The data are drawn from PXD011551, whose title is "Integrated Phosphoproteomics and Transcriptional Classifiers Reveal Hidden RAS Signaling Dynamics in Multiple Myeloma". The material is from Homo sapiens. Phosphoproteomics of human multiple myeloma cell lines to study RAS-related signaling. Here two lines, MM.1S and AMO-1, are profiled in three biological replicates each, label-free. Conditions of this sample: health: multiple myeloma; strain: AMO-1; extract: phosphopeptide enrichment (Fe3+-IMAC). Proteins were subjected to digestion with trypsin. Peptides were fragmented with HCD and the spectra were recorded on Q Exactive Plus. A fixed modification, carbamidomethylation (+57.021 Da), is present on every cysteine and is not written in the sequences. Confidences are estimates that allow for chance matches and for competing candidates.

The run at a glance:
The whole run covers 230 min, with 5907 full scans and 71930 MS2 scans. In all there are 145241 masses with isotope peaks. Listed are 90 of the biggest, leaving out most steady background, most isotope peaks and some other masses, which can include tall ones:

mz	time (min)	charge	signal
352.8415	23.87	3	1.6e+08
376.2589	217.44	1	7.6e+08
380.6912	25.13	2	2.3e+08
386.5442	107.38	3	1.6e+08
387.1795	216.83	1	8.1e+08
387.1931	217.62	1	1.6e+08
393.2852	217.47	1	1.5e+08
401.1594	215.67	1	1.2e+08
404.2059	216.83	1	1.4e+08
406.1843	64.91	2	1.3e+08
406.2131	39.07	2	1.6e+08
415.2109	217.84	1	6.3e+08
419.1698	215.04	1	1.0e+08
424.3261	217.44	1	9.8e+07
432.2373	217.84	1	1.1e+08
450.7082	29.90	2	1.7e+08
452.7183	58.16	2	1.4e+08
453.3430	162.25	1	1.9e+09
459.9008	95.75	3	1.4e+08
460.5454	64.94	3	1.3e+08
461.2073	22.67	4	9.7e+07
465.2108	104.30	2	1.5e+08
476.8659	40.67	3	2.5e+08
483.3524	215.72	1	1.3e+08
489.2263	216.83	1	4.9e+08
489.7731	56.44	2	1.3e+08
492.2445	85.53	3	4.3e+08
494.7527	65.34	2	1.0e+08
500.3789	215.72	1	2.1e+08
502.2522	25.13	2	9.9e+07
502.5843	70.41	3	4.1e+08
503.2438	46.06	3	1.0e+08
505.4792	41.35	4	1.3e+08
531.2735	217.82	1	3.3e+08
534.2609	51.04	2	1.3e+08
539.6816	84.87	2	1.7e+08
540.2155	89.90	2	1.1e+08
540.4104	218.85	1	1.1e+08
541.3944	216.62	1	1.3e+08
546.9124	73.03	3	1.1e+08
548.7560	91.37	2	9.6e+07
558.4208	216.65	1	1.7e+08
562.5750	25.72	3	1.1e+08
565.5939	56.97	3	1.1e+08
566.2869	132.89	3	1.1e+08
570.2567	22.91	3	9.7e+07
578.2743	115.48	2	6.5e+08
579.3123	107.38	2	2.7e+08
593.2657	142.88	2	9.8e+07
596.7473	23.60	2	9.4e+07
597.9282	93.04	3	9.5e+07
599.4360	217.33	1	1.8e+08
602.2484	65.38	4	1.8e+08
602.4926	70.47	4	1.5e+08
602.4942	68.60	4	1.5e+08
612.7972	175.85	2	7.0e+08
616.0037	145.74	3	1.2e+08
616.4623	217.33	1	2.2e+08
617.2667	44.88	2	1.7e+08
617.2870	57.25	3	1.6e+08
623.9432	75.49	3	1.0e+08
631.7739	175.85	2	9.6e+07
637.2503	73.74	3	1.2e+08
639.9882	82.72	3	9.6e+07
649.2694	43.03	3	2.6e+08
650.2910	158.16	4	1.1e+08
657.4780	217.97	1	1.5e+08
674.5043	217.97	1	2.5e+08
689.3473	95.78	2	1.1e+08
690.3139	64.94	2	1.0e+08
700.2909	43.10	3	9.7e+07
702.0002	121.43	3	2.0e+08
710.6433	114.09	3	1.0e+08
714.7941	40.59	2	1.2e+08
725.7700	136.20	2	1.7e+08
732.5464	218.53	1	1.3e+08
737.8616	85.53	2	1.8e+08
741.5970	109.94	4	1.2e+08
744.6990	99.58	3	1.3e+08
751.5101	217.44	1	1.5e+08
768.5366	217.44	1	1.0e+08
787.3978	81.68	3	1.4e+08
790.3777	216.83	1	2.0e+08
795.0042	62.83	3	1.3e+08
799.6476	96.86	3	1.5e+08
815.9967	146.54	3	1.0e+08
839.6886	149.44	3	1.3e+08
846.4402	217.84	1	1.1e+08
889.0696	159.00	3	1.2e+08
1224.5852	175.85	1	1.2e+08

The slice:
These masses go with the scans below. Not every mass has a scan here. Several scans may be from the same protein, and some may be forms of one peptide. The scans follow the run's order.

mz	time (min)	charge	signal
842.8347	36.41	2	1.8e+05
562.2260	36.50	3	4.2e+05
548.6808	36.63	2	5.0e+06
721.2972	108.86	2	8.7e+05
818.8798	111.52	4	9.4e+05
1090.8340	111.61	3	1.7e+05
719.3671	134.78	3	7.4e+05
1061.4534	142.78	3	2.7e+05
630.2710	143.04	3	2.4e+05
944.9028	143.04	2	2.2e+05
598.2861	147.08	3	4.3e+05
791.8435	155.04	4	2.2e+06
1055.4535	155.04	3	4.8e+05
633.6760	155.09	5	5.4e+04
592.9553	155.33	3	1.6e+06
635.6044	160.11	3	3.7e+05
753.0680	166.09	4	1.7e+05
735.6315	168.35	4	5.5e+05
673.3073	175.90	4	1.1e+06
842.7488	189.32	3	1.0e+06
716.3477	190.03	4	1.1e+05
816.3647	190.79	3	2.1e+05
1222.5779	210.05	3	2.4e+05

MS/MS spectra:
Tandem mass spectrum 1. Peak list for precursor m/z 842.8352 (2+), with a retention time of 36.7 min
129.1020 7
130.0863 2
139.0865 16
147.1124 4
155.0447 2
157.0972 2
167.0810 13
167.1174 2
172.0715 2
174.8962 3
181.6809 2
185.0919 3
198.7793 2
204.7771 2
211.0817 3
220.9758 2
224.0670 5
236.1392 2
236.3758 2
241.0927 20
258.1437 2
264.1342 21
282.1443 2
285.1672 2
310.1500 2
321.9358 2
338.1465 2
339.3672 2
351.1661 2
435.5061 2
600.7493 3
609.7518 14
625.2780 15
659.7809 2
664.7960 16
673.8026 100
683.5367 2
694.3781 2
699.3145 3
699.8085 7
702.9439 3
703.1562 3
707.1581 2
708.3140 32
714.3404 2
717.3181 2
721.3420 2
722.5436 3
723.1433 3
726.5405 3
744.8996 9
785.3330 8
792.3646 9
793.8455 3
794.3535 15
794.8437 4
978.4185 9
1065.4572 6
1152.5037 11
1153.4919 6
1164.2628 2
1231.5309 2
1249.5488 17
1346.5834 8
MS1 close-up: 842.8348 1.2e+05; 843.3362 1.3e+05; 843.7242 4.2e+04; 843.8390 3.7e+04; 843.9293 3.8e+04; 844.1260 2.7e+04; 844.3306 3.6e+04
Interpretation: GNS[Phospho]PPSSGEACREEK
Confidence in the match: firm, 99%
Explained peaks:
y1: 147.1124
y5: 721.3420
y6: 792.3646
y8: 978.4185
y9: 1065.4572
y10: 1152.5037
y11: 1249.5488
y11++: 625.2780
y12: 1346.5834
y12++: 673.8026
b2: 172.0715
y1-H2O: 129.1020
y1-NH3: 130.0863
y2-H2O: 258.1437
y11-H2O: 1231.5309
y12-H2O++: 664.7960
y13-H3PO4++: 708.3140
b2-NH3: 155.0447
b3-H3PO4: 241.0927
b4-H3PO4: 338.1465
p-H3PO4++: 793.8455
int(PS-CO): 157.0972
int(PS-H2O): 167.0810
int(PS): 185.0919
int(PPS-H2O): 264.1342
int(PPS): 282.1443

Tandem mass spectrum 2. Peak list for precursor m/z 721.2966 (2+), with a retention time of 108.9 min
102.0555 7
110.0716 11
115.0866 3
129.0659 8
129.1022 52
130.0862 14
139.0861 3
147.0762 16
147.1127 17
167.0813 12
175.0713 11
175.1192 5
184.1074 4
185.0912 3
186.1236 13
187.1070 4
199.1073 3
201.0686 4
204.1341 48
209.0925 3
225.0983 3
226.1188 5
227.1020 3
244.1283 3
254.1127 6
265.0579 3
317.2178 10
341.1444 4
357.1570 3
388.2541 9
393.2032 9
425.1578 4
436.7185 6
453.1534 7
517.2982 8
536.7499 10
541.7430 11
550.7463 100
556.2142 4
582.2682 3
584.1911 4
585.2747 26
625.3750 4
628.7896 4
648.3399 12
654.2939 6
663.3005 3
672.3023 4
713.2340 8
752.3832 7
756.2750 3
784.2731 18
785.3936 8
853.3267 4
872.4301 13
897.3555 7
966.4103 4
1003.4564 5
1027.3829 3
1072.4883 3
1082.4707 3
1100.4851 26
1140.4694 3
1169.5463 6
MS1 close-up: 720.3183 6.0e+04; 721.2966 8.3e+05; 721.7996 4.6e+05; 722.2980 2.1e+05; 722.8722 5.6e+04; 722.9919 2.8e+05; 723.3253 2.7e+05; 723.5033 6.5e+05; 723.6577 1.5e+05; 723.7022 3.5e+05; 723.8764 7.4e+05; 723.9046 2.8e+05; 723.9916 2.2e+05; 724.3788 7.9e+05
Interpretation: SSPS[Phospho]MSHMEALGK
Confidence in the match: firm, 99%
Explained peaks:
y1: 147.1127
y2: 204.1341
y3: 317.2178
y4: 388.2541
y5: 517.2982
y6: 648.3399
y7: 785.3936
y7++: 393.2032
y8: 872.4301
y8++: 436.7185
b2: 175.0713
y1-H2O: 129.1022
y1-NH3: 130.0862
y2-H2O: 186.1236
y2-NH3: 187.1070
y10-H3PO4: 1072.4883
y10-H3PO4++: 536.7499
y11-H3PO4: 1169.5463
y11-H3PO4++: 585.2747
y12-H3PO4++: 628.7896
b3-H2O: 254.1127
b4-H3PO4: 341.1444
a2: 147.0762
a3: 244.1283
p-H3PO4++: 672.3023
int(SP-H2O): 167.0813
int(SP): 185.0912
int(SH): 225.0983
int(PS[Phospho]): 265.0579
E immonium: 102.0555
H immonium: 110.0716

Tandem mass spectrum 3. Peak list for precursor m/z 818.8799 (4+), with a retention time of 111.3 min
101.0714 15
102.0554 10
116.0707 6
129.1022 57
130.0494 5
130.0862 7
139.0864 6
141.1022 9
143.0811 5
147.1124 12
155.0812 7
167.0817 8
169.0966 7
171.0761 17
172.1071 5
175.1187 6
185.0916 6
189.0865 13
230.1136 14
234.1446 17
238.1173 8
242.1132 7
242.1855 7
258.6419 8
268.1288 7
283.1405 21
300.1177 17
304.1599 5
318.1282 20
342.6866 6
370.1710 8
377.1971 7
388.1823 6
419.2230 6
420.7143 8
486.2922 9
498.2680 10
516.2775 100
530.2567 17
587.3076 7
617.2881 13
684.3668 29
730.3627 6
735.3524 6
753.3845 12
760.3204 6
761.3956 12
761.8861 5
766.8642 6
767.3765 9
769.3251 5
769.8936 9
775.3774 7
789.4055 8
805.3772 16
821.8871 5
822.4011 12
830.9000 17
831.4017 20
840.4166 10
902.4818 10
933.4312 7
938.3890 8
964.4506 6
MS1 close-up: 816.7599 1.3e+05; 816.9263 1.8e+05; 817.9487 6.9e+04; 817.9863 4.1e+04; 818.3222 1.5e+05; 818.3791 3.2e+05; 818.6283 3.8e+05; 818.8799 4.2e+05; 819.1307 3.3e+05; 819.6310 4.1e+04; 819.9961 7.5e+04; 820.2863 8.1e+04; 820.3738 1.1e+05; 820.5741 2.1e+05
Interpretation: STELKTEIKEEEDQPSTSATQSS[Phospho]PAPGQSK with an M+2 precursor
Confidence in the match: good, 85%
Lower-ranked matches: other (speculative, 15%)
Explained peaks:
y1: 147.1124
y2: 234.1446
y4: 419.2230
y5: 516.2775
y5++: 258.6419
y6: 587.3076
y7: 684.3668
y7++: 342.6866
y9: 938.3890
b2: 189.0865
b3: 318.1282
b7: 789.4055
b8: 902.4818
b13++: 766.8642
b14++: 830.9000
y1-H2O: 129.1022
y1-NH3: 130.0862
y5-H2O: 498.2680
y8-H3PO4: 753.3845
y8-H3PO4++: 377.1971
y9-H3PO4: 840.4166
y9-H3PO4++: 420.7143
b2-H2O: 171.0761
b3-H2O: 300.1177
b14-H2O++: 821.8871
b17-H2O++: 964.4506
int(PA-CO): 141.1022
int(PG): 155.0812
int(PS-H2O): 167.0817
int(PA): 169.0966
int(PS): 185.0916
int(TQ): 230.1136
int(LK): 242.1855
int(PGQ): 283.1405
int(PGQS): 370.1710
int(SATQ): 388.1823
Q immonium: 101.0714
E immonium: 102.0554
b14++ isotope: 831.4017

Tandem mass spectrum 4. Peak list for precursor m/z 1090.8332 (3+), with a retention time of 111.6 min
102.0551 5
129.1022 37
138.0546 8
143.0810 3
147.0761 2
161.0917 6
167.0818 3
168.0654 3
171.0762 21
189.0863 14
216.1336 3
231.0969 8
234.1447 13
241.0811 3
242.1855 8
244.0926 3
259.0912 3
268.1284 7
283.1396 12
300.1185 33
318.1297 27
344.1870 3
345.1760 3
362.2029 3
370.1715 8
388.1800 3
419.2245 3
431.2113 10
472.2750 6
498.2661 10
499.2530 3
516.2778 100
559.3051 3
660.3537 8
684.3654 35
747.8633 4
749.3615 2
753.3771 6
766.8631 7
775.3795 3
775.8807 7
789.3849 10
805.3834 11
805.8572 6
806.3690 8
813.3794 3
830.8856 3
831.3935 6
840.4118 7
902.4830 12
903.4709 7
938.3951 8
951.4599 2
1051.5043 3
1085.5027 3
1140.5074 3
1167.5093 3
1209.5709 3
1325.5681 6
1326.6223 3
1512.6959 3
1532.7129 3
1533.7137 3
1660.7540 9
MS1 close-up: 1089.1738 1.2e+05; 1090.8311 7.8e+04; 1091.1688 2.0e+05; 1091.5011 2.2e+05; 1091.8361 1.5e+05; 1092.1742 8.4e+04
Interpretation: STELKTEIKEEEDQPSTSATQSS[Phospho]PAPGQSK
Confidence in the match: good, 95%
Lower-ranked matches: STELKTEIKEEEDQPSTSATQS[Phospho]SPAPGQSK (speculative, 5%)
Explained peaks (best match):
y2: 234.1447
y3: 362.2029
y4: 419.2245
y5: 516.2778
y7: 684.3654
y9: 938.3951
y11: 1167.5093
y13: 1325.5681
y16++: 805.8572
b2: 189.0863
b3: 318.1297
b4: 431.2113
b5: 559.3051
b6: 660.3537
b7: 789.3849
b8: 902.4830
b13: 1532.7129
b13++: 766.8631
b14++: 830.8856
y1-H2O: 129.1022
y2-H2O: 216.1336
y3-H2O: 344.1870
y3-NH3: 345.1760
y5-H2O: 498.2661
y5-NH3: 499.2530
y8-H3PO4: 753.3771
y9-H3PO4: 840.4118
b2-H2O: 171.0762
b3-H2O: 300.1185
a2: 161.0917
int(TE): 231.0969
int(EE-H2O): 241.0811
int(LK): 242.1855
int(DQ): 244.0926
int(EE): 259.0912
int(PGQ): 283.1396
int(PGQS): 370.1715
int(SATQ): 388.1800
int(TELK): 472.2750
E immonium: 102.0551
b13 isotope: 1533.7137

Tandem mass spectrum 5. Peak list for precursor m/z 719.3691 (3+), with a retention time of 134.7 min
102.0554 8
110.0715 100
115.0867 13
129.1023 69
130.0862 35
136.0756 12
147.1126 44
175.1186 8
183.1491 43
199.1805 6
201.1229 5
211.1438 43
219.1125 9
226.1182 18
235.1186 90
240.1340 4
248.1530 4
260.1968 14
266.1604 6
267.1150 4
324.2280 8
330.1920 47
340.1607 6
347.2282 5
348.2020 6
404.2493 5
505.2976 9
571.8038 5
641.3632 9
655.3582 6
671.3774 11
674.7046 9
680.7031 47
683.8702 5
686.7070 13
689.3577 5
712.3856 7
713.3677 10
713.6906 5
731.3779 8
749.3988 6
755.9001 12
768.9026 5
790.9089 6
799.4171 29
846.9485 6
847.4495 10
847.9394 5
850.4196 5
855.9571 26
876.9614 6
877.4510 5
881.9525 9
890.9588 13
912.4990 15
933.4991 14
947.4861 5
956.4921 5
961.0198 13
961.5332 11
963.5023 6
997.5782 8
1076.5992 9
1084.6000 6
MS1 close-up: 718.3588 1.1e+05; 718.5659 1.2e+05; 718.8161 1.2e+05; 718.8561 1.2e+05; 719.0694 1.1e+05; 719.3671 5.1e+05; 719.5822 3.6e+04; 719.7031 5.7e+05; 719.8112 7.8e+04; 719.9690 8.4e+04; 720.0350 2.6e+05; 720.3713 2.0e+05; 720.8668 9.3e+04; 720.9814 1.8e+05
Interpretation: HPLLSSGGPQS[Phospho]PLRGSTGSLK
Confidence in the match: tentative, 50%
Lower-ranked matches: HPLLSSGGPQSPLRGS[Phospho]TGSLK (tentative, 45%)
Explained peaks (best match):
y1: 147.1126
y2: 260.1968
y3: 347.2282
y4: 404.2493
y5: 505.2976
b2: 235.1186
b3: 348.2020
b8: 749.3988
y1-H2O: 129.1023
y1-NH3: 130.0862
y10-H2O: 997.5782
y11-H3PO4: 1084.6000
y13-H3PO4++: 655.3582
y14-H3PO4++: 683.8702
y15-H3PO4++: 712.3856
y16-H3PO4++: 755.9001
y17-H3PO4++: 799.4171
y18-H3PO4++: 855.9571
y19-H3PO4++: 912.4990
y20-H3PO4++: 961.0198
b3-H2O: 330.1920
b8-H2O: 731.3779
b10-H2O: 956.4921
p-H3PO4+++: 686.7070
p-H2O+++: 713.3677
p-NH3+++: 713.6906
int(PL-CO): 183.1491
int(LS): 201.1229
int(PL): 211.1438
int(PQ): 226.1182
int(PLL): 324.2280
int(GGPQ): 340.1607
H immonium: 110.0715

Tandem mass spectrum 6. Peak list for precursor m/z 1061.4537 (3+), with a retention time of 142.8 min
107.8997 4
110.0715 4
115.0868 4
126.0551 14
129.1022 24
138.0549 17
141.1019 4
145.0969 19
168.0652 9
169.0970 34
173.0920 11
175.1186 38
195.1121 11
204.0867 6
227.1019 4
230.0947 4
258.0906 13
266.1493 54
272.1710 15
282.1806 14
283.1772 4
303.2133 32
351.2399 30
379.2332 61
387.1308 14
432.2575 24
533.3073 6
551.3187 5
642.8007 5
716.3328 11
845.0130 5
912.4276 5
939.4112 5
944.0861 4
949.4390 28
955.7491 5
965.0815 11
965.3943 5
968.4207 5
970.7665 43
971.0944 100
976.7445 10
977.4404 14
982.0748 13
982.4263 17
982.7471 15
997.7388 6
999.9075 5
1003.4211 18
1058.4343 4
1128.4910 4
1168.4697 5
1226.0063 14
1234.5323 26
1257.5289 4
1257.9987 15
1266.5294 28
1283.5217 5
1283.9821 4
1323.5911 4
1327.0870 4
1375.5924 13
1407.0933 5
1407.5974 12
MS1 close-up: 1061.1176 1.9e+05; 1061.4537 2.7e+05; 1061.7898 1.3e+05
Interpretation: TAPPALPTGYDS[Phospho]EEEEESRPM[Oxidation]SYDEKR with an M+2 precursor
Confidence in the match: fair, 70%
Lower-ranked matches: TAPPALPT[Phospho]GYDSEEEEESRPM[Oxidation]SYDEKR with an M+2 precursor (speculative, 10%); TAPPALPTGYDSEEEEESRPM[Oxidation]S[Phospho]YDEKR with an M+2 precursor (speculative, 5%); other (speculative, 15%)
Explained peaks (best match):
y1: 175.1186
y2: 303.2133
y3: 432.2575
y10++: 642.8007
y25+++: 1003.4211
b2: 173.0920
b6: 551.3187
y16-H3PO4++: 999.9075
y20-H2O++: 1257.9987
y21-H3PO4++: 1266.5294
y24-H3PO4++: 1407.0933
b6-H2O: 533.3073
a2: 145.0969
int(APP): 266.1493
int(PAL): 282.1806
int(PPAL): 379.2332
y24-H3PO4++ isotope: 1407.5974

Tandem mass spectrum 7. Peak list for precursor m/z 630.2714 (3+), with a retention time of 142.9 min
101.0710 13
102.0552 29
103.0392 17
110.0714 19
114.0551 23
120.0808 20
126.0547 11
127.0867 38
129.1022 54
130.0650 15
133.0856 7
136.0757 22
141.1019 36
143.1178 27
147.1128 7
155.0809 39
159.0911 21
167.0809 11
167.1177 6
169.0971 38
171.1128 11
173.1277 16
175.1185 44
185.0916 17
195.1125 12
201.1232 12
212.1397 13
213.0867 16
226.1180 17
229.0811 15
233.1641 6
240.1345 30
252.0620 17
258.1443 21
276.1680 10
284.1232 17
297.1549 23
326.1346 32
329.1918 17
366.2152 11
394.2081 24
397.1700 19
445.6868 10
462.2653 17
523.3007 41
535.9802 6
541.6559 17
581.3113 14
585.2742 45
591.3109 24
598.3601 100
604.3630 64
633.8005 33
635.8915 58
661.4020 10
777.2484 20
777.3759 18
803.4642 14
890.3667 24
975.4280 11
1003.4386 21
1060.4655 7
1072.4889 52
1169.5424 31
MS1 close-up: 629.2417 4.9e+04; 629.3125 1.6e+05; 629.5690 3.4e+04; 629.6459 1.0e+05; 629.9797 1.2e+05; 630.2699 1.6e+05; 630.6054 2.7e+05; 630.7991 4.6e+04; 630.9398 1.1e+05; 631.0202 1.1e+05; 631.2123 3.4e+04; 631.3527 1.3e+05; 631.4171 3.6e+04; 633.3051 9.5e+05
Interpretation: [Acetyl]-ADPAAGPPPS[Phospho]EGEESTVR
Confidence in the match: firm, 99%
Explained peaks:
y1: 175.1185
y4: 462.2653
y5: 591.3109
y7: 777.3759
b1: 114.0551
b2: 229.0811
b3: 326.1346
b4: 397.1700
y9-H3PO4: 975.4280
y10-H3PO4: 1072.4889
y11-H3PO4: 1169.5424
y11-H3PO4++: 585.2742
y12-H3PO4++: 633.8005
int(AGP): 226.1180
int(PAA): 240.1345
int(DPA): 284.1232
int(PAAG): 297.1549
int(PAAGP): 394.2081
E immonium: 102.0552

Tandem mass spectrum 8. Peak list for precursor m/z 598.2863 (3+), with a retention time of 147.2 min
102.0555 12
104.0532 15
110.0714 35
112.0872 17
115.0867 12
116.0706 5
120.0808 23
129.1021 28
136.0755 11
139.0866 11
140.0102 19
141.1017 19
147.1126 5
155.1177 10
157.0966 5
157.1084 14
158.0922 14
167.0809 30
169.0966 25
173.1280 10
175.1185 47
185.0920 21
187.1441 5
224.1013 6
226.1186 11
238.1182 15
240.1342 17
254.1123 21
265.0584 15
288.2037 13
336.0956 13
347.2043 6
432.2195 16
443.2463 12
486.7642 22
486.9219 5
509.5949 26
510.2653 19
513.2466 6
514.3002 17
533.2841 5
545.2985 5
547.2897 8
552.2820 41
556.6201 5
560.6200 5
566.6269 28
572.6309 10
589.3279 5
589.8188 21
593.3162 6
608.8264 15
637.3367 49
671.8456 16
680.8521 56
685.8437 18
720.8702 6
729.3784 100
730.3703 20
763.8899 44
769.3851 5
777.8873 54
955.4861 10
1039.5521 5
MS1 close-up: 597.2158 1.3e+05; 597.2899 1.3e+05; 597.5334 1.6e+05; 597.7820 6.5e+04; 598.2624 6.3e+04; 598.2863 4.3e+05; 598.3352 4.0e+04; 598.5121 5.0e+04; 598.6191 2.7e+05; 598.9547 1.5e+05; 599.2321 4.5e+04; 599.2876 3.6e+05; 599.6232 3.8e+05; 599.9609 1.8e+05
Interpretation: APS[Phospho]PSGLMSPSRLP[Oxidation]GSR
Confidence in the match: firm, 99%
Explained peaks:
y1: 175.1185
y4: 432.2195
y5: 545.2985
y8++: 443.2463
y9++: 486.7642
y10++: 552.2820
y11++: 608.8264
y12++: 637.3367
y13++: 680.8521
y14++: 729.3784
b2: 169.0966
b3: 336.0956
y1-H2O: 157.1084
y1-NH3: 158.0922
y9-NH3: 955.4861
y13-H2O++: 671.8456
y14-NH3++: 720.8702
y15-H3PO4++: 763.8899
b3-H3PO4: 238.1182
a2: 141.1017
int(PS-CO): 157.0966
int(PS-H2O): 167.0809
int(PS): 185.0920
int(PS[Phospho]): 265.0584
M immonium: 104.0532
R-NH3 immonium: 112.0872

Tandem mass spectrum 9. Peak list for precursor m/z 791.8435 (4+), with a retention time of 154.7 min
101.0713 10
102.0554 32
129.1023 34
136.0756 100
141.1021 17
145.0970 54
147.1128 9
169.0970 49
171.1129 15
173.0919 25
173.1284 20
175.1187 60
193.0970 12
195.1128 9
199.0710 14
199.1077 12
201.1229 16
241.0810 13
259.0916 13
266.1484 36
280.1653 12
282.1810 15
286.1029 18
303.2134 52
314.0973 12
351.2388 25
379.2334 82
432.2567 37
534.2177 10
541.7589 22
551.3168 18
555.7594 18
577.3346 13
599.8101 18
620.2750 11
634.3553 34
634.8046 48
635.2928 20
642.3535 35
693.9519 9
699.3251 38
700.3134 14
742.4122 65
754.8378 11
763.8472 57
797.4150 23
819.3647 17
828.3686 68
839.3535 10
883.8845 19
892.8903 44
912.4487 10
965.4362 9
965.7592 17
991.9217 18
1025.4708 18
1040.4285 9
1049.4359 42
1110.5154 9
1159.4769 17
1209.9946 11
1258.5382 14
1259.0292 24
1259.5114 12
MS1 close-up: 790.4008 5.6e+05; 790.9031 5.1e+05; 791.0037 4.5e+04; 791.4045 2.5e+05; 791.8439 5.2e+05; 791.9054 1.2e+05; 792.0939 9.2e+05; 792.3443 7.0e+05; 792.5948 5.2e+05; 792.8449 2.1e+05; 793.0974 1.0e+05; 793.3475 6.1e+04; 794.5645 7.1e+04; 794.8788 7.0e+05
Interpretation: TAPPALPTGYDS[Phospho]EEEEESRPMSYDEKR
Confidence in the match: firm, 99%
Explained peaks:
y1: 175.1187
y2: 303.2134
y3: 432.2567
y8: 1025.4708
y10++: 634.8046
y11++: 699.3251
y12++: 763.8472
y13++: 828.3686
y14++: 892.8903
b2: 173.0919
b6: 551.3168
y12-H2O++: 754.8378
y13-H2O++: 819.3647
y14-H2O++: 883.8845
y16-H3PO4++: 991.9217
y17-H3PO4++: 1049.4359
y19-H3PO4++: 1159.4769
y20-H3PO4++: 1209.9946
y21-H3PO4++: 1258.5382
a2: 145.0970
int(AP-CO): 141.1021
int(AP): 169.0970
int(PT-CO): 171.1129
int(PP): 195.1128
int(PT): 199.1077
int(EE-H2O): 241.0810
int(EE): 259.0916
int(APP): 266.1484
int(PAL): 282.1810
int(PPAL): 379.2334
int(PTGYD): 534.2177
int(PPALPT): 577.3346
E immonium: 102.0554
Y immonium: 136.0756
y21-H3PO4++ isotope: 1259.0292

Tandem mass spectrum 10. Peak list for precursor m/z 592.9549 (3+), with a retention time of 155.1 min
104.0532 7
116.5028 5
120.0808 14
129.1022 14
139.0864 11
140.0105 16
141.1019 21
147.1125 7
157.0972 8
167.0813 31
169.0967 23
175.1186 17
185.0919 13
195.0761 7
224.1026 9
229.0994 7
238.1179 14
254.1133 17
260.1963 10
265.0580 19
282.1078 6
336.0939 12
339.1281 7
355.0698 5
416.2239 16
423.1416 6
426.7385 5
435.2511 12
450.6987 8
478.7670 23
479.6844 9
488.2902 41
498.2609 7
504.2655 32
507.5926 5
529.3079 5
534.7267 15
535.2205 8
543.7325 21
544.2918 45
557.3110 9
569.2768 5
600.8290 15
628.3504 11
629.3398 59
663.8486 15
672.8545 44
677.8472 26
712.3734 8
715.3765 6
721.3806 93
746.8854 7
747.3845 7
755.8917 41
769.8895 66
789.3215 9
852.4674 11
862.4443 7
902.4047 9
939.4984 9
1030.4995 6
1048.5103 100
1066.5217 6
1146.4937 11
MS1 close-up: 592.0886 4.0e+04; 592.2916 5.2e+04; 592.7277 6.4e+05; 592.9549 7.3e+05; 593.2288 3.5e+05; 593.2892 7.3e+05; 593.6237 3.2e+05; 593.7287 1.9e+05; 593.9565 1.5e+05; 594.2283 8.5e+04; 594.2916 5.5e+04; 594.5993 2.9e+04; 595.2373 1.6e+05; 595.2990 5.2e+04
Compared with scan 8, this peptide measures about 15.99 Da lighter. The peaks in common include that scan's b2, b3 and y1. Shifted by that mass, divided by the ion's charge: scan 8's y4 to 416.2239, y5 to 529.3079, y8++ to 435.2511, y9++ to 478.7670, y10++ to 544.2918.
Interpretation: APS[Phospho]PSGLMSPSRLPGSR
Confidence in the match: firm, 99%
Explained peaks:
y1: 175.1186
y4: 416.2239
y5: 529.3079
y8++: 435.2511
y9++: 478.7670
y10++: 544.2918
y11++: 600.8290
y12++: 629.3398
y13++: 672.8545
y14++: 721.3806
y16+++: 569.2768
b2: 169.0967
b3: 336.0939
y8-NH3: 852.4674
y8-NH3++: 426.7385
y9-NH3: 939.4984
y13-H2O++: 663.8486
y14-H2O++: 712.3734
y15-H3PO4++: 755.8917
b3-H3PO4: 238.1179
a2: 141.1019
int(PS-CO): 157.0972
int(PS-H2O): 167.0813
int(PS): 185.0919
int(PS[Phospho]): 265.0580
M immonium: 104.0532

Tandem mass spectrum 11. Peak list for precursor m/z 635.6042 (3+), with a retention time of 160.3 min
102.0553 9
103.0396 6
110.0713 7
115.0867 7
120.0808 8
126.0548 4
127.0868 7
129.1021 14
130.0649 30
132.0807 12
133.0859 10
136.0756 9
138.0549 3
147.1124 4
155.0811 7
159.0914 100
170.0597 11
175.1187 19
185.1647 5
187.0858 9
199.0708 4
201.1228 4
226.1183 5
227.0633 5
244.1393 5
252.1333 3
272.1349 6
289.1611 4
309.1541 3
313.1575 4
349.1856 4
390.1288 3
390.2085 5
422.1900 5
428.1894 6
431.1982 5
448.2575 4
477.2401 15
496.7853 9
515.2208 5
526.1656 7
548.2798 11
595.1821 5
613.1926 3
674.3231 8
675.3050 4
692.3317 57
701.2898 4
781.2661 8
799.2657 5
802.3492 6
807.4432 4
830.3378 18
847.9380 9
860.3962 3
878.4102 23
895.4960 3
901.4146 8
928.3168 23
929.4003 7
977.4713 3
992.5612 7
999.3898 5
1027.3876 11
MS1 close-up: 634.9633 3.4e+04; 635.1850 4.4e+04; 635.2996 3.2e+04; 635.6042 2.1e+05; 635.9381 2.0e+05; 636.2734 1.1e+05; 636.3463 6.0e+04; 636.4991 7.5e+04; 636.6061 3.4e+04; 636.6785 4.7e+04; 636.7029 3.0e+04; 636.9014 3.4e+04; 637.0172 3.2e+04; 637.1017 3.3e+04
Interpretation: RSS[Phospho]DSWEVWGSASTNR
Confidence in the match: fair, 80%
Lower-ranked matches: RS[Phospho]SDSWEVWGSASTNR (speculative, 20%)
Explained peaks (best match):
y1: 175.1187
y2: 289.1611
y3: 390.2085
y4: 477.2401
y5: 548.2798
y7: 692.3317
y8: 878.4102
y9: 977.4713
b2: 244.1393
b4: 526.1656
b5: 613.1926
b6: 799.2657
b7: 928.3168
b8: 1027.3876
y2-NH3: 272.1349
y6-H2O++: 309.1541
y7-H2O: 674.3231
y7-NH3: 675.3050
y8-H2O: 860.3962
y8-NH3++: 431.1982
b3-H3PO4: 313.1575
b4-H3PO4: 428.1894
b5-H3PO4: 515.2208
b5-H2O: 595.1821
b6-H3PO4: 701.2898
b6-H2O: 781.2661
b7-H3PO4: 830.3378
b8-H3PO4: 929.4003
a8: 999.3898
E immonium: 102.0553
W immonium: 159.0914

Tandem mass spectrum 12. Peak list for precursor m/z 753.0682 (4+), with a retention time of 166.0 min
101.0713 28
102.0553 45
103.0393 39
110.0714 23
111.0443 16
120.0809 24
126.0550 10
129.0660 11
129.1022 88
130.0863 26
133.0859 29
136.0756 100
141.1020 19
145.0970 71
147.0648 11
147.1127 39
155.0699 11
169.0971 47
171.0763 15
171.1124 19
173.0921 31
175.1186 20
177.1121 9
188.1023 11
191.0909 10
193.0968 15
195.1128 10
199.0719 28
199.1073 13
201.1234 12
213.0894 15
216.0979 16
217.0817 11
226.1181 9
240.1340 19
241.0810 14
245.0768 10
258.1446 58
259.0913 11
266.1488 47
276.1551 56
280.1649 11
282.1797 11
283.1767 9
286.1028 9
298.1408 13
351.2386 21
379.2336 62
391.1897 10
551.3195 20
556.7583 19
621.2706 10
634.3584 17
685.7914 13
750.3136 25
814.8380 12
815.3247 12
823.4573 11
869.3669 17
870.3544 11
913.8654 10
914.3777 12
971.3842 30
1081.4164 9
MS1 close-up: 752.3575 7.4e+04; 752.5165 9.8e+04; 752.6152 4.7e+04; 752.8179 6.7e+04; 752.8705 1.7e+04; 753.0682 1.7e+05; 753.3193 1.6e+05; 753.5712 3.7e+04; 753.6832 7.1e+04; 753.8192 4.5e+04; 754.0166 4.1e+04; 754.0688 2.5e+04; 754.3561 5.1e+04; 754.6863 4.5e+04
Interpretation: TAPPALPTGYDS[Phospho]EEEEESRPMSYDEK with an M+1 precursor
Confidence in the match: good, 95%
Explained peaks:
y1: 147.1127
y2: 276.1551
y3: 391.1897
y7: 869.3669
y9++: 556.7583
y10++: 621.2706
y11++: 685.7914
y12++: 750.3136
y13++: 814.8380
b2: 173.0921
b6: 551.3195
y1-H2O: 129.1022
y1-NH3: 130.0863
y2-H2O: 258.1446
y14-H2O++: 870.3544
y15-H3PO4++: 913.8654
y16-H3PO4++: 971.3842
y18-H3PO4++: 1081.4164
a2: 145.0970
int(APP): 266.1488
int(PAL): 282.1797
int(PPAL): 379.2336
E immonium: 102.0553
Y immonium: 136.0756

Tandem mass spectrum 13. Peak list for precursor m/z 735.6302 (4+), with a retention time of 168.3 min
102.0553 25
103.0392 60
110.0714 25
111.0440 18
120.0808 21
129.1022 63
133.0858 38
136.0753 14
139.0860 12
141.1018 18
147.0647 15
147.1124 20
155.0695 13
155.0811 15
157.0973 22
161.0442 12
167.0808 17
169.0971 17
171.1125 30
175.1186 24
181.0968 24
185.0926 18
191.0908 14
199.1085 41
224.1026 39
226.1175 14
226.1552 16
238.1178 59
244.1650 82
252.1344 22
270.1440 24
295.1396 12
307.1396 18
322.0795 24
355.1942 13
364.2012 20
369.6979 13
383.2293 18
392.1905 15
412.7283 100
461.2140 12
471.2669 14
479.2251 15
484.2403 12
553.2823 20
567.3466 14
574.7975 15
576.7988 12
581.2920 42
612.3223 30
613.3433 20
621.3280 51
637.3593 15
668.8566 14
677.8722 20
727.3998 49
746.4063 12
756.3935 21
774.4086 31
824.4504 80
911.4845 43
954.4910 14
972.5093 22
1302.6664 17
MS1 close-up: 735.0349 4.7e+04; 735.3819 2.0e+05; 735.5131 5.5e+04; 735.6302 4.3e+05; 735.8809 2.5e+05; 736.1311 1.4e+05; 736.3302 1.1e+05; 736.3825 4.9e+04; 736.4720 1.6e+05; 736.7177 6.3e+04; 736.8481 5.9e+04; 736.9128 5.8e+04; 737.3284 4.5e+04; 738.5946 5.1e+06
Interpretation: RKADTTTPTPTAILAPGS[Phospho]PASPPGSLEPK with an M+1 precursor
Confidence in the match: good, 85%
Lower-ranked matches: other (speculative, 15%)
Explained peaks:
y1: 147.1124
y2: 244.1650
y7: 727.3998
y7++: 364.2012
y8: 824.4504
y8++: 412.7283
y9: 911.4845
b4: 471.2669
b7: 774.4086
b9: 972.5093
b12++: 621.3280
b13++: 677.8722
y1-H2O: 129.1022
y2-H2O: 226.1552
y3-H2O: 355.1942
y12-H3PO4++: 574.7975
y14-H3PO4: 1302.6664
b7-H2O: 756.3935
b9-H2O: 954.4910
b11-H2O++: 576.7988
b12-H2O++: 612.3223
int(AP-CO): 141.1018
int(PG): 155.0811
int(SP-CO): 157.0973
int(SP-H2O): 167.0808
int(AP): 169.0971
int(TP-CO): 171.1125
int(TP-H2O): 181.0968
int(SP): 185.0926
int(TP): 199.1085
int(APG): 226.1175
int(PPG): 252.1344
int(PTA): 270.1440
int(PGS[Phospho]): 322.0795
int(PTAI): 383.2293
int(PGSLE): 484.2403
int(PTAILA): 567.3466
int(PPGSLE): 581.2920
E immonium: 102.0553

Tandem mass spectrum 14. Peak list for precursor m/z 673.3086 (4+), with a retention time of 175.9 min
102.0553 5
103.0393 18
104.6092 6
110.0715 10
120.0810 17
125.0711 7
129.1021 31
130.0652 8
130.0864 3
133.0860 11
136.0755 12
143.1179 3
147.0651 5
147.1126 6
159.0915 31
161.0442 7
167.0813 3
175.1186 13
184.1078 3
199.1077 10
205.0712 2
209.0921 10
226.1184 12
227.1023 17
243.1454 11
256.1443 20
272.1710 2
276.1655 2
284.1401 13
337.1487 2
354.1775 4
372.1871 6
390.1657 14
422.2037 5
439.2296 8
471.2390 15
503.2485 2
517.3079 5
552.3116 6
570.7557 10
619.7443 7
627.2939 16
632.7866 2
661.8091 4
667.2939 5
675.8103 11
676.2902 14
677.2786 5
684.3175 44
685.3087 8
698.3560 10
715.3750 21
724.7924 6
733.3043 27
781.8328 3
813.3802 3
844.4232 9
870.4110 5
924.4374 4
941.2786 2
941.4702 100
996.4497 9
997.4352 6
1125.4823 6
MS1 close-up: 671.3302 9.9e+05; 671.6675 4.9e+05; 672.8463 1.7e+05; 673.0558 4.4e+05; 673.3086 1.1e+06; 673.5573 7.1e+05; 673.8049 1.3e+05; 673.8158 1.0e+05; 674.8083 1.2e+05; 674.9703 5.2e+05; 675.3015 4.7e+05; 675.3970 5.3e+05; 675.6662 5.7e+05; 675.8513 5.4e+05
Interpretation: NKEGS[Phospho]GDGGRAELNPWPEYIYTR with an M+1 precursor
Confidence in the match: firm, 99%
Explained peaks:
y1: 175.1186
y2: 276.1655
y3: 439.2296
y4: 552.3116
y5: 715.3750
y6: 844.4232
y7: 941.4702
y7++: 471.2390
b2: 243.1454
b3: 372.1871
b12++: 619.7443
b13++: 676.2902
b14++: 733.3043
b15++: 781.8328
y3-NH3: 422.2037
y5-NH3: 698.3560
y7-NH3: 924.4374
b2-NH3: 226.1184
b3-H2O: 354.1775
b12-H3PO4++: 570.7557
b13-H3PO4++: 627.2939
b14-H3PO4++: 684.3175
b14-NH3++: 724.7924
int(PE-CO): 199.1077
int(PE-H2O): 209.0921
int(PE): 227.1023
int(PW-CO): 256.1443
int(PW): 284.1401
int(PEY): 390.1657
int(PEYI): 503.2485
E immonium: 102.0553
Y immonium: 136.0755
W immonium: 159.0915

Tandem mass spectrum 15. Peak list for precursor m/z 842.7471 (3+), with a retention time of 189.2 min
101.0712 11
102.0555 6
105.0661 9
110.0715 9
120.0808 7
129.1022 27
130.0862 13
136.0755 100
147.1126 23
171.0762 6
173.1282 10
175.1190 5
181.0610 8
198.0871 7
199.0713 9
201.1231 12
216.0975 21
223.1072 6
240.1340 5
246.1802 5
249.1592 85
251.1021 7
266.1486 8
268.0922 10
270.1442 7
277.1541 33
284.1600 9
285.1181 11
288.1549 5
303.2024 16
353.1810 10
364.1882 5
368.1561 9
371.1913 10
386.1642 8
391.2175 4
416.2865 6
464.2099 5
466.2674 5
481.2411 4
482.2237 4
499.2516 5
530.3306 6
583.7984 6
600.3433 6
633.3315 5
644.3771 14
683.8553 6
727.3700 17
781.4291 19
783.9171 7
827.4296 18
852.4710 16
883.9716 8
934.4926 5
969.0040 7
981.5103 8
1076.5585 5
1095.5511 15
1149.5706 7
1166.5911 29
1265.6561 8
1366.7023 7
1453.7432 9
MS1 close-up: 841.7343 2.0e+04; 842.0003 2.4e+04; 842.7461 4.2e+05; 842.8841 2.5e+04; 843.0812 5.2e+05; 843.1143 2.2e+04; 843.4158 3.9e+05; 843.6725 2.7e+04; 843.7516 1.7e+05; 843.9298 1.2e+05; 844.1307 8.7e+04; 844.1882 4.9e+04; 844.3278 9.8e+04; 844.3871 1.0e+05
Interpretation: IYSQS[Phospho]TLSLSTVANEAHNNLGVK
Confidence in the match: good, 90%
Lower-ranked matches: IYSQST[Phospho]LSLSTVANEAHNNLGVK (speculative, 5%)
Explained peaks (best match):
y1: 147.1126
y2: 246.1802
y3: 303.2024
y4: 416.2865
y5: 530.3306
y6: 644.3771
y7: 781.4291
y7++: 391.2175
y8: 852.4710
y9: 981.5103
y10: 1095.5511
y11: 1166.5911
y11++: 583.7984
y12: 1265.6561
y12++: 633.3315
y13: 1366.7023
y13++: 683.8553
y14: 1453.7432
y14++: 727.3700
y15++: 783.9171
y16++: 827.4296
y17++: 883.9716
y18++: 934.4926
b2: 277.1541
b3: 364.1882
y1-H2O: 129.1022
y1-NH3: 130.0862
y11-NH3: 1149.5706
y19-H3PO4++: 969.0040
y21-H3PO4++: 1076.5585
a2: 249.1592
int(LS-CO): 173.1282
int(SQ-H2O): 198.0871
int(LS): 201.1231
int(SQ): 216.0975
int(YS-CO): 223.1072
int(YS): 251.1021
int(SLS-H2O): 270.1442
int(SLS): 288.1549
int(ANEA): 386.1642
Q immonium: 101.0712
E immonium: 102.0555
H immonium: 110.0715
Y immonium: 136.0755

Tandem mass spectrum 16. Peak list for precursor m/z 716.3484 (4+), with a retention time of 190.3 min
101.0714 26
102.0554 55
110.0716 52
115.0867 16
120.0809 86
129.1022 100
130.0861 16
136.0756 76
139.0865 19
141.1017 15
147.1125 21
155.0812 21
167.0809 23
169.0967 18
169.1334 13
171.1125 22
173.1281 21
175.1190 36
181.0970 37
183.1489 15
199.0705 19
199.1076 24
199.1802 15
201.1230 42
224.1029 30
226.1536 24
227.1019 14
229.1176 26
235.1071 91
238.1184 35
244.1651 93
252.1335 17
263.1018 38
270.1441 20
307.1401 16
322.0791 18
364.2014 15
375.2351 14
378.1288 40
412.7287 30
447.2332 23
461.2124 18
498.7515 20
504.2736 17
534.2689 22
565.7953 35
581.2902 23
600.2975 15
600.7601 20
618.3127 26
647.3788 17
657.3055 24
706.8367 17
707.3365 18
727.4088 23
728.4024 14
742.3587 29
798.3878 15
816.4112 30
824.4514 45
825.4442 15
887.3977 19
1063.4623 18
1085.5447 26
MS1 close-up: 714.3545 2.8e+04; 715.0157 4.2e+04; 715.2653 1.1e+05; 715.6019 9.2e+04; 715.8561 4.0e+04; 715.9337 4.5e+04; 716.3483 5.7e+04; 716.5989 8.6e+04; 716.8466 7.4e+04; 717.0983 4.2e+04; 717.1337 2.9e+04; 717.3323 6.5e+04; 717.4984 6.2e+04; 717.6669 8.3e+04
Interpretation: KADTTTPTPTAILAPGS[Phospho]PAS[Phospho]PPGSLEPK
Confidence in the match: tentative, 40%
Lower-ranked matches: KADTTTPTPT[Phospho]AILAPGSPAS[Phospho]PPGSLEPK (speculative, 15%); KADTTTPTPT[Phospho]AILAPGS[Phospho]PASPPGSLEPK (speculative, 15%); KADTTTPT[Phospho]PTAILAPGSPAS[Phospho]PPGSLEPK (speculative, 10%); other (speculative, 20%)
Explained peaks (best match):
y1: 147.1125
y2: 244.1651
y7++: 364.2014
y8: 824.4514
y8++: 412.7287
b6: 618.3127
b8: 816.4112
b11: 1085.5447
y1-H2O: 129.1022
y1-NH3: 130.0861
y2-H2O: 226.1536
b6-H2O: 600.2975
b10-H2O++: 498.7515
b11-H2O++: 534.2689
int(PPG): 252.1335
int(PTA): 270.1441
int(PGS[Phospho]): 322.0791
int(PPGSLE): 581.2902
E immonium: 102.0554

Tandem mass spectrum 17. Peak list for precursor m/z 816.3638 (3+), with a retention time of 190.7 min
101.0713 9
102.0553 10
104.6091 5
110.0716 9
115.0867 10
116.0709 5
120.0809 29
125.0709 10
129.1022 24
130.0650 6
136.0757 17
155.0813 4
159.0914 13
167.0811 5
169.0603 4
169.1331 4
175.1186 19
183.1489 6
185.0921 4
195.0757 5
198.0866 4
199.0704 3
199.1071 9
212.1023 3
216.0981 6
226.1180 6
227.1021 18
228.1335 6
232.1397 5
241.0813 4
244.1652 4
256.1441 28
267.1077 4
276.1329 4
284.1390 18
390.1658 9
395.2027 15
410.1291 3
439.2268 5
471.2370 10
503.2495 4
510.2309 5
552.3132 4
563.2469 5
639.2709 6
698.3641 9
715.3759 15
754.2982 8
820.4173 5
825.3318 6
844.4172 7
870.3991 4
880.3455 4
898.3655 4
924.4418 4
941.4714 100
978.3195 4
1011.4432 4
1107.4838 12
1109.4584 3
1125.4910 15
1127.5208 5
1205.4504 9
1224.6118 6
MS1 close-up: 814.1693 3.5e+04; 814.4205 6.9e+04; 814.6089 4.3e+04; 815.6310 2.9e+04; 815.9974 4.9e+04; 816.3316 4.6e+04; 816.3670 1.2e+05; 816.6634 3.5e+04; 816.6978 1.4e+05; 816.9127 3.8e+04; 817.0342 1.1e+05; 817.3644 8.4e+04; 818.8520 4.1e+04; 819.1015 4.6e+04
Interpretation: EGS[Phospho]GDGGRAELNPWPEYIYTR
Confidence in the match: good, 90%
Explained peaks:
y1: 175.1186
y3: 439.2268
y4: 552.3132
y5: 715.3759
y6: 844.4172
y7: 941.4714
y7++: 471.2370
y9: 1224.6118
y7-NH3: 924.4418
b2-H2O: 169.0603
b10-H3PO4: 898.3655
b11-H3PO4: 1011.4432
b12-H3PO4: 1125.4910
b12-H2O: 1205.4504
b12-H3PO4++: 563.2469
a1: 102.0553
int(PE-CO): 199.1071
int(NP): 212.1023
int(PE): 227.1021
int(LN): 228.1335
int(PW-CO): 256.1441
int(PW): 284.1390
int(PEY): 390.1658
int(PEYI): 503.2495
int(PWPE): 510.2309
Y immonium: 136.0757
W immonium: 159.0914

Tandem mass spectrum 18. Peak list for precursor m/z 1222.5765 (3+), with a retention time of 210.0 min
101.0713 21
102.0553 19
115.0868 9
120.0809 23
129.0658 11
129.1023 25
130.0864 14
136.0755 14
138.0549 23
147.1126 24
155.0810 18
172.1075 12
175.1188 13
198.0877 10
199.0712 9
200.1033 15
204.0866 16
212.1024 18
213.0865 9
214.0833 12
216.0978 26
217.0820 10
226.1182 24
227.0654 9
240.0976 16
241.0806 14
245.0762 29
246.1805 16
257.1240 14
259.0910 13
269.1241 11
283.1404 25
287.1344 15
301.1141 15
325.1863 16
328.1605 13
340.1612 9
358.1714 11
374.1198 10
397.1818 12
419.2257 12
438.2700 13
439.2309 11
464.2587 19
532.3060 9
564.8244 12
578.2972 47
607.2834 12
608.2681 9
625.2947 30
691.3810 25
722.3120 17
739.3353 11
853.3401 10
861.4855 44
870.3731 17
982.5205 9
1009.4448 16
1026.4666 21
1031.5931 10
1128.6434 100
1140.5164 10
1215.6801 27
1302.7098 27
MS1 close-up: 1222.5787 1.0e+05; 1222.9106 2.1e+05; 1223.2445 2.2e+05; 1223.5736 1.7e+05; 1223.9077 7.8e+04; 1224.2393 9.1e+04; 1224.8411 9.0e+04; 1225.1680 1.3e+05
Interpretation: SGSS[Phospho]PNLNMGVGGPGQVMASQAQQSSPGLGLINSMVK
Confidence in the match: tentative, 50%
Lower-ranked matches: SGS[Phospho]SPNLNMGVGGPGQVMASQAQQSSPGLGLINSMVK (speculative, 25%); S[Phospho]GSSPNLNMGVGGPGQVMASQAQQSSPGLGLINSMVK (speculative, 15%)
Explained peaks (best match):
y1: 147.1126
y2: 246.1805
y4: 464.2587
y5: 578.2972
y6: 691.3810
y8: 861.4855
y10: 1031.5931
y11: 1128.6434
y11++: 564.8244
y12: 1215.6801
y13: 1302.7098
y1-H2O: 129.1023
y1-NH3: 130.0864
b3-H2O: 214.0833
b4-H3PO4: 301.1141
b7-H3PO4: 625.2947
b8-H3PO4: 739.3353
b9-H3PO4: 870.3731
b11-H3PO4: 1026.4666
b13-H3PO4: 1140.5164
int(GP): 155.0810
int(QA-CO): 172.1075
int(SQ-H2O): 198.0877
int(QA): 200.1033
int(PN): 212.1024
int(SQ): 216.0978
int(QQ): 257.1240
int(GGPG): 269.1241
int(PGQ): 283.1404
int(ASQ): 287.1344
int(PNL): 325.1863
int(QAQ): 328.1605
int(GPGQ): 340.1612
int(ASQA): 358.1714
int(PGLGL): 438.2700
int(PNLN): 439.2309
Q immonium: 101.0713

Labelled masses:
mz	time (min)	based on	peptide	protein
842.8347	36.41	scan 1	GNS[Phospho]PPSSGEACREEK	NAA10
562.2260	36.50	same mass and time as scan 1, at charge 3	GNS[Phospho]PPSSGEACREEK	NAA10
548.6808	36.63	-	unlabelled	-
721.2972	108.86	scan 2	SSPS[Phospho]MSHMEALGK	CAMSAP3
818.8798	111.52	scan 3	STELKTEIKEEEDQPSTSATQSS[Phospho]PAPGQSK with an M+2 precursor	EP300
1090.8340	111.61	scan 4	STELKTEIKEEEDQPSTSATQSS[Phospho]PAPGQSK (site uncertain)	EP300
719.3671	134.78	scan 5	HPLLSSGGPQS[Phospho]PLRGSTGSLK (site uncertain)	CAMSAP3
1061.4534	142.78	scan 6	TAPPALPTGYDS[Phospho]EEEEESRPM[Oxidation]SYDEKR with an M+2 precursor (site uncertain)	BRD2
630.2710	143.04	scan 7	[Acetyl]-ADPAAGPPPS[Phospho]EGEESTVR	PRKCB (or a close relative)
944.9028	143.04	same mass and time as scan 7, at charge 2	[Acetyl]-ADPAAGPPPS[Phospho]EGEESTVR	PRKCB (or a close relative)
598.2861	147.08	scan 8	APS[Phospho]PSGLMSPSRLP[Oxidation]GSR	CAMSAP3
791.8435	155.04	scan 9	TAPPALPTGYDS[Phospho]EEEEESRPMSYDEKR	BRD2
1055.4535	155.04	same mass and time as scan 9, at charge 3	TAPPALPTGYDS[Phospho]EEEEESRPMSYDEKR	BRD2
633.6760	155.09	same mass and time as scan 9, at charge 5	TAPPALPTGYDS[Phospho]EEEEESRPMSYDEKR	BRD2
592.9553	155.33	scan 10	APS[Phospho]PSGLMSPSRLPGSR	CAMSAP3
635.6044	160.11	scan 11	RSS[Phospho]DSWEVWGSASTNR (site uncertain)	ARFGAP1
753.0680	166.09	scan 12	TAPPALPTGYDS[Phospho]EEEEESRPMSYDEK with an M+1 precursor	BRD2
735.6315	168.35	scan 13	RKADTTTPTPTAILAPGS[Phospho]PASPPGSLEPK with an M+1 precursor	BRD2
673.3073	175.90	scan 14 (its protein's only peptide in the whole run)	NKEGS[Phospho]GDGGRAELNPWPEYIYTR with an M+1 precursor	TARS1 (rests on one peptide)
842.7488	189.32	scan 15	IYSQS[Phospho]TLSLSTVANEAHNNLGVK (site uncertain)	CAMSAP3
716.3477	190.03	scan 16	KADTTTPTPTAILAPGS[Phospho]PAS[Phospho]PPGSLEPK (only a guess)	BRD2, if the peptide is right
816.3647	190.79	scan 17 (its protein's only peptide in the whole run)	EGS[Phospho]GDGGRAELNPWPEYIYTR	TARS1 (rests on one peptide)
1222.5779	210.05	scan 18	SGSS[Phospho]PNLNMGVGGPGQVMASQAQQSSPGLGLINSMVK (site uncertain)	EP300

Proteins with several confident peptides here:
- Scans 2, 5, 8, 10 and 15: 4 peptides of Calmodulin-regulated spectrin-associated protein 3 (CAMSAP3, Q9P1Y5). These scans cover residues 358-391, 1044-1066 and 1072-1088 of its 1249 residues.
- Scans 3, 4 and 18: 2 peptides of Histone acetyltransferase p300 (EP300, Q09472). These scans cover residues 87-123 and 1016-1045 of its 2414 residues.
- Scans 6, 9, 12 and 13: 3 peptides of Bromodomain-containing protein 2 (BRD2, P25440). These scans cover residues 281-309 and 622-648 of its 801 residues. Scan 16 may belong here too.
- Scans 14 and 17: 2 peptides of Threonine--tRNA ligase 1, cytoplasmic (TARS1, P26639). These scans cover residues 35-57 of its 723 residues.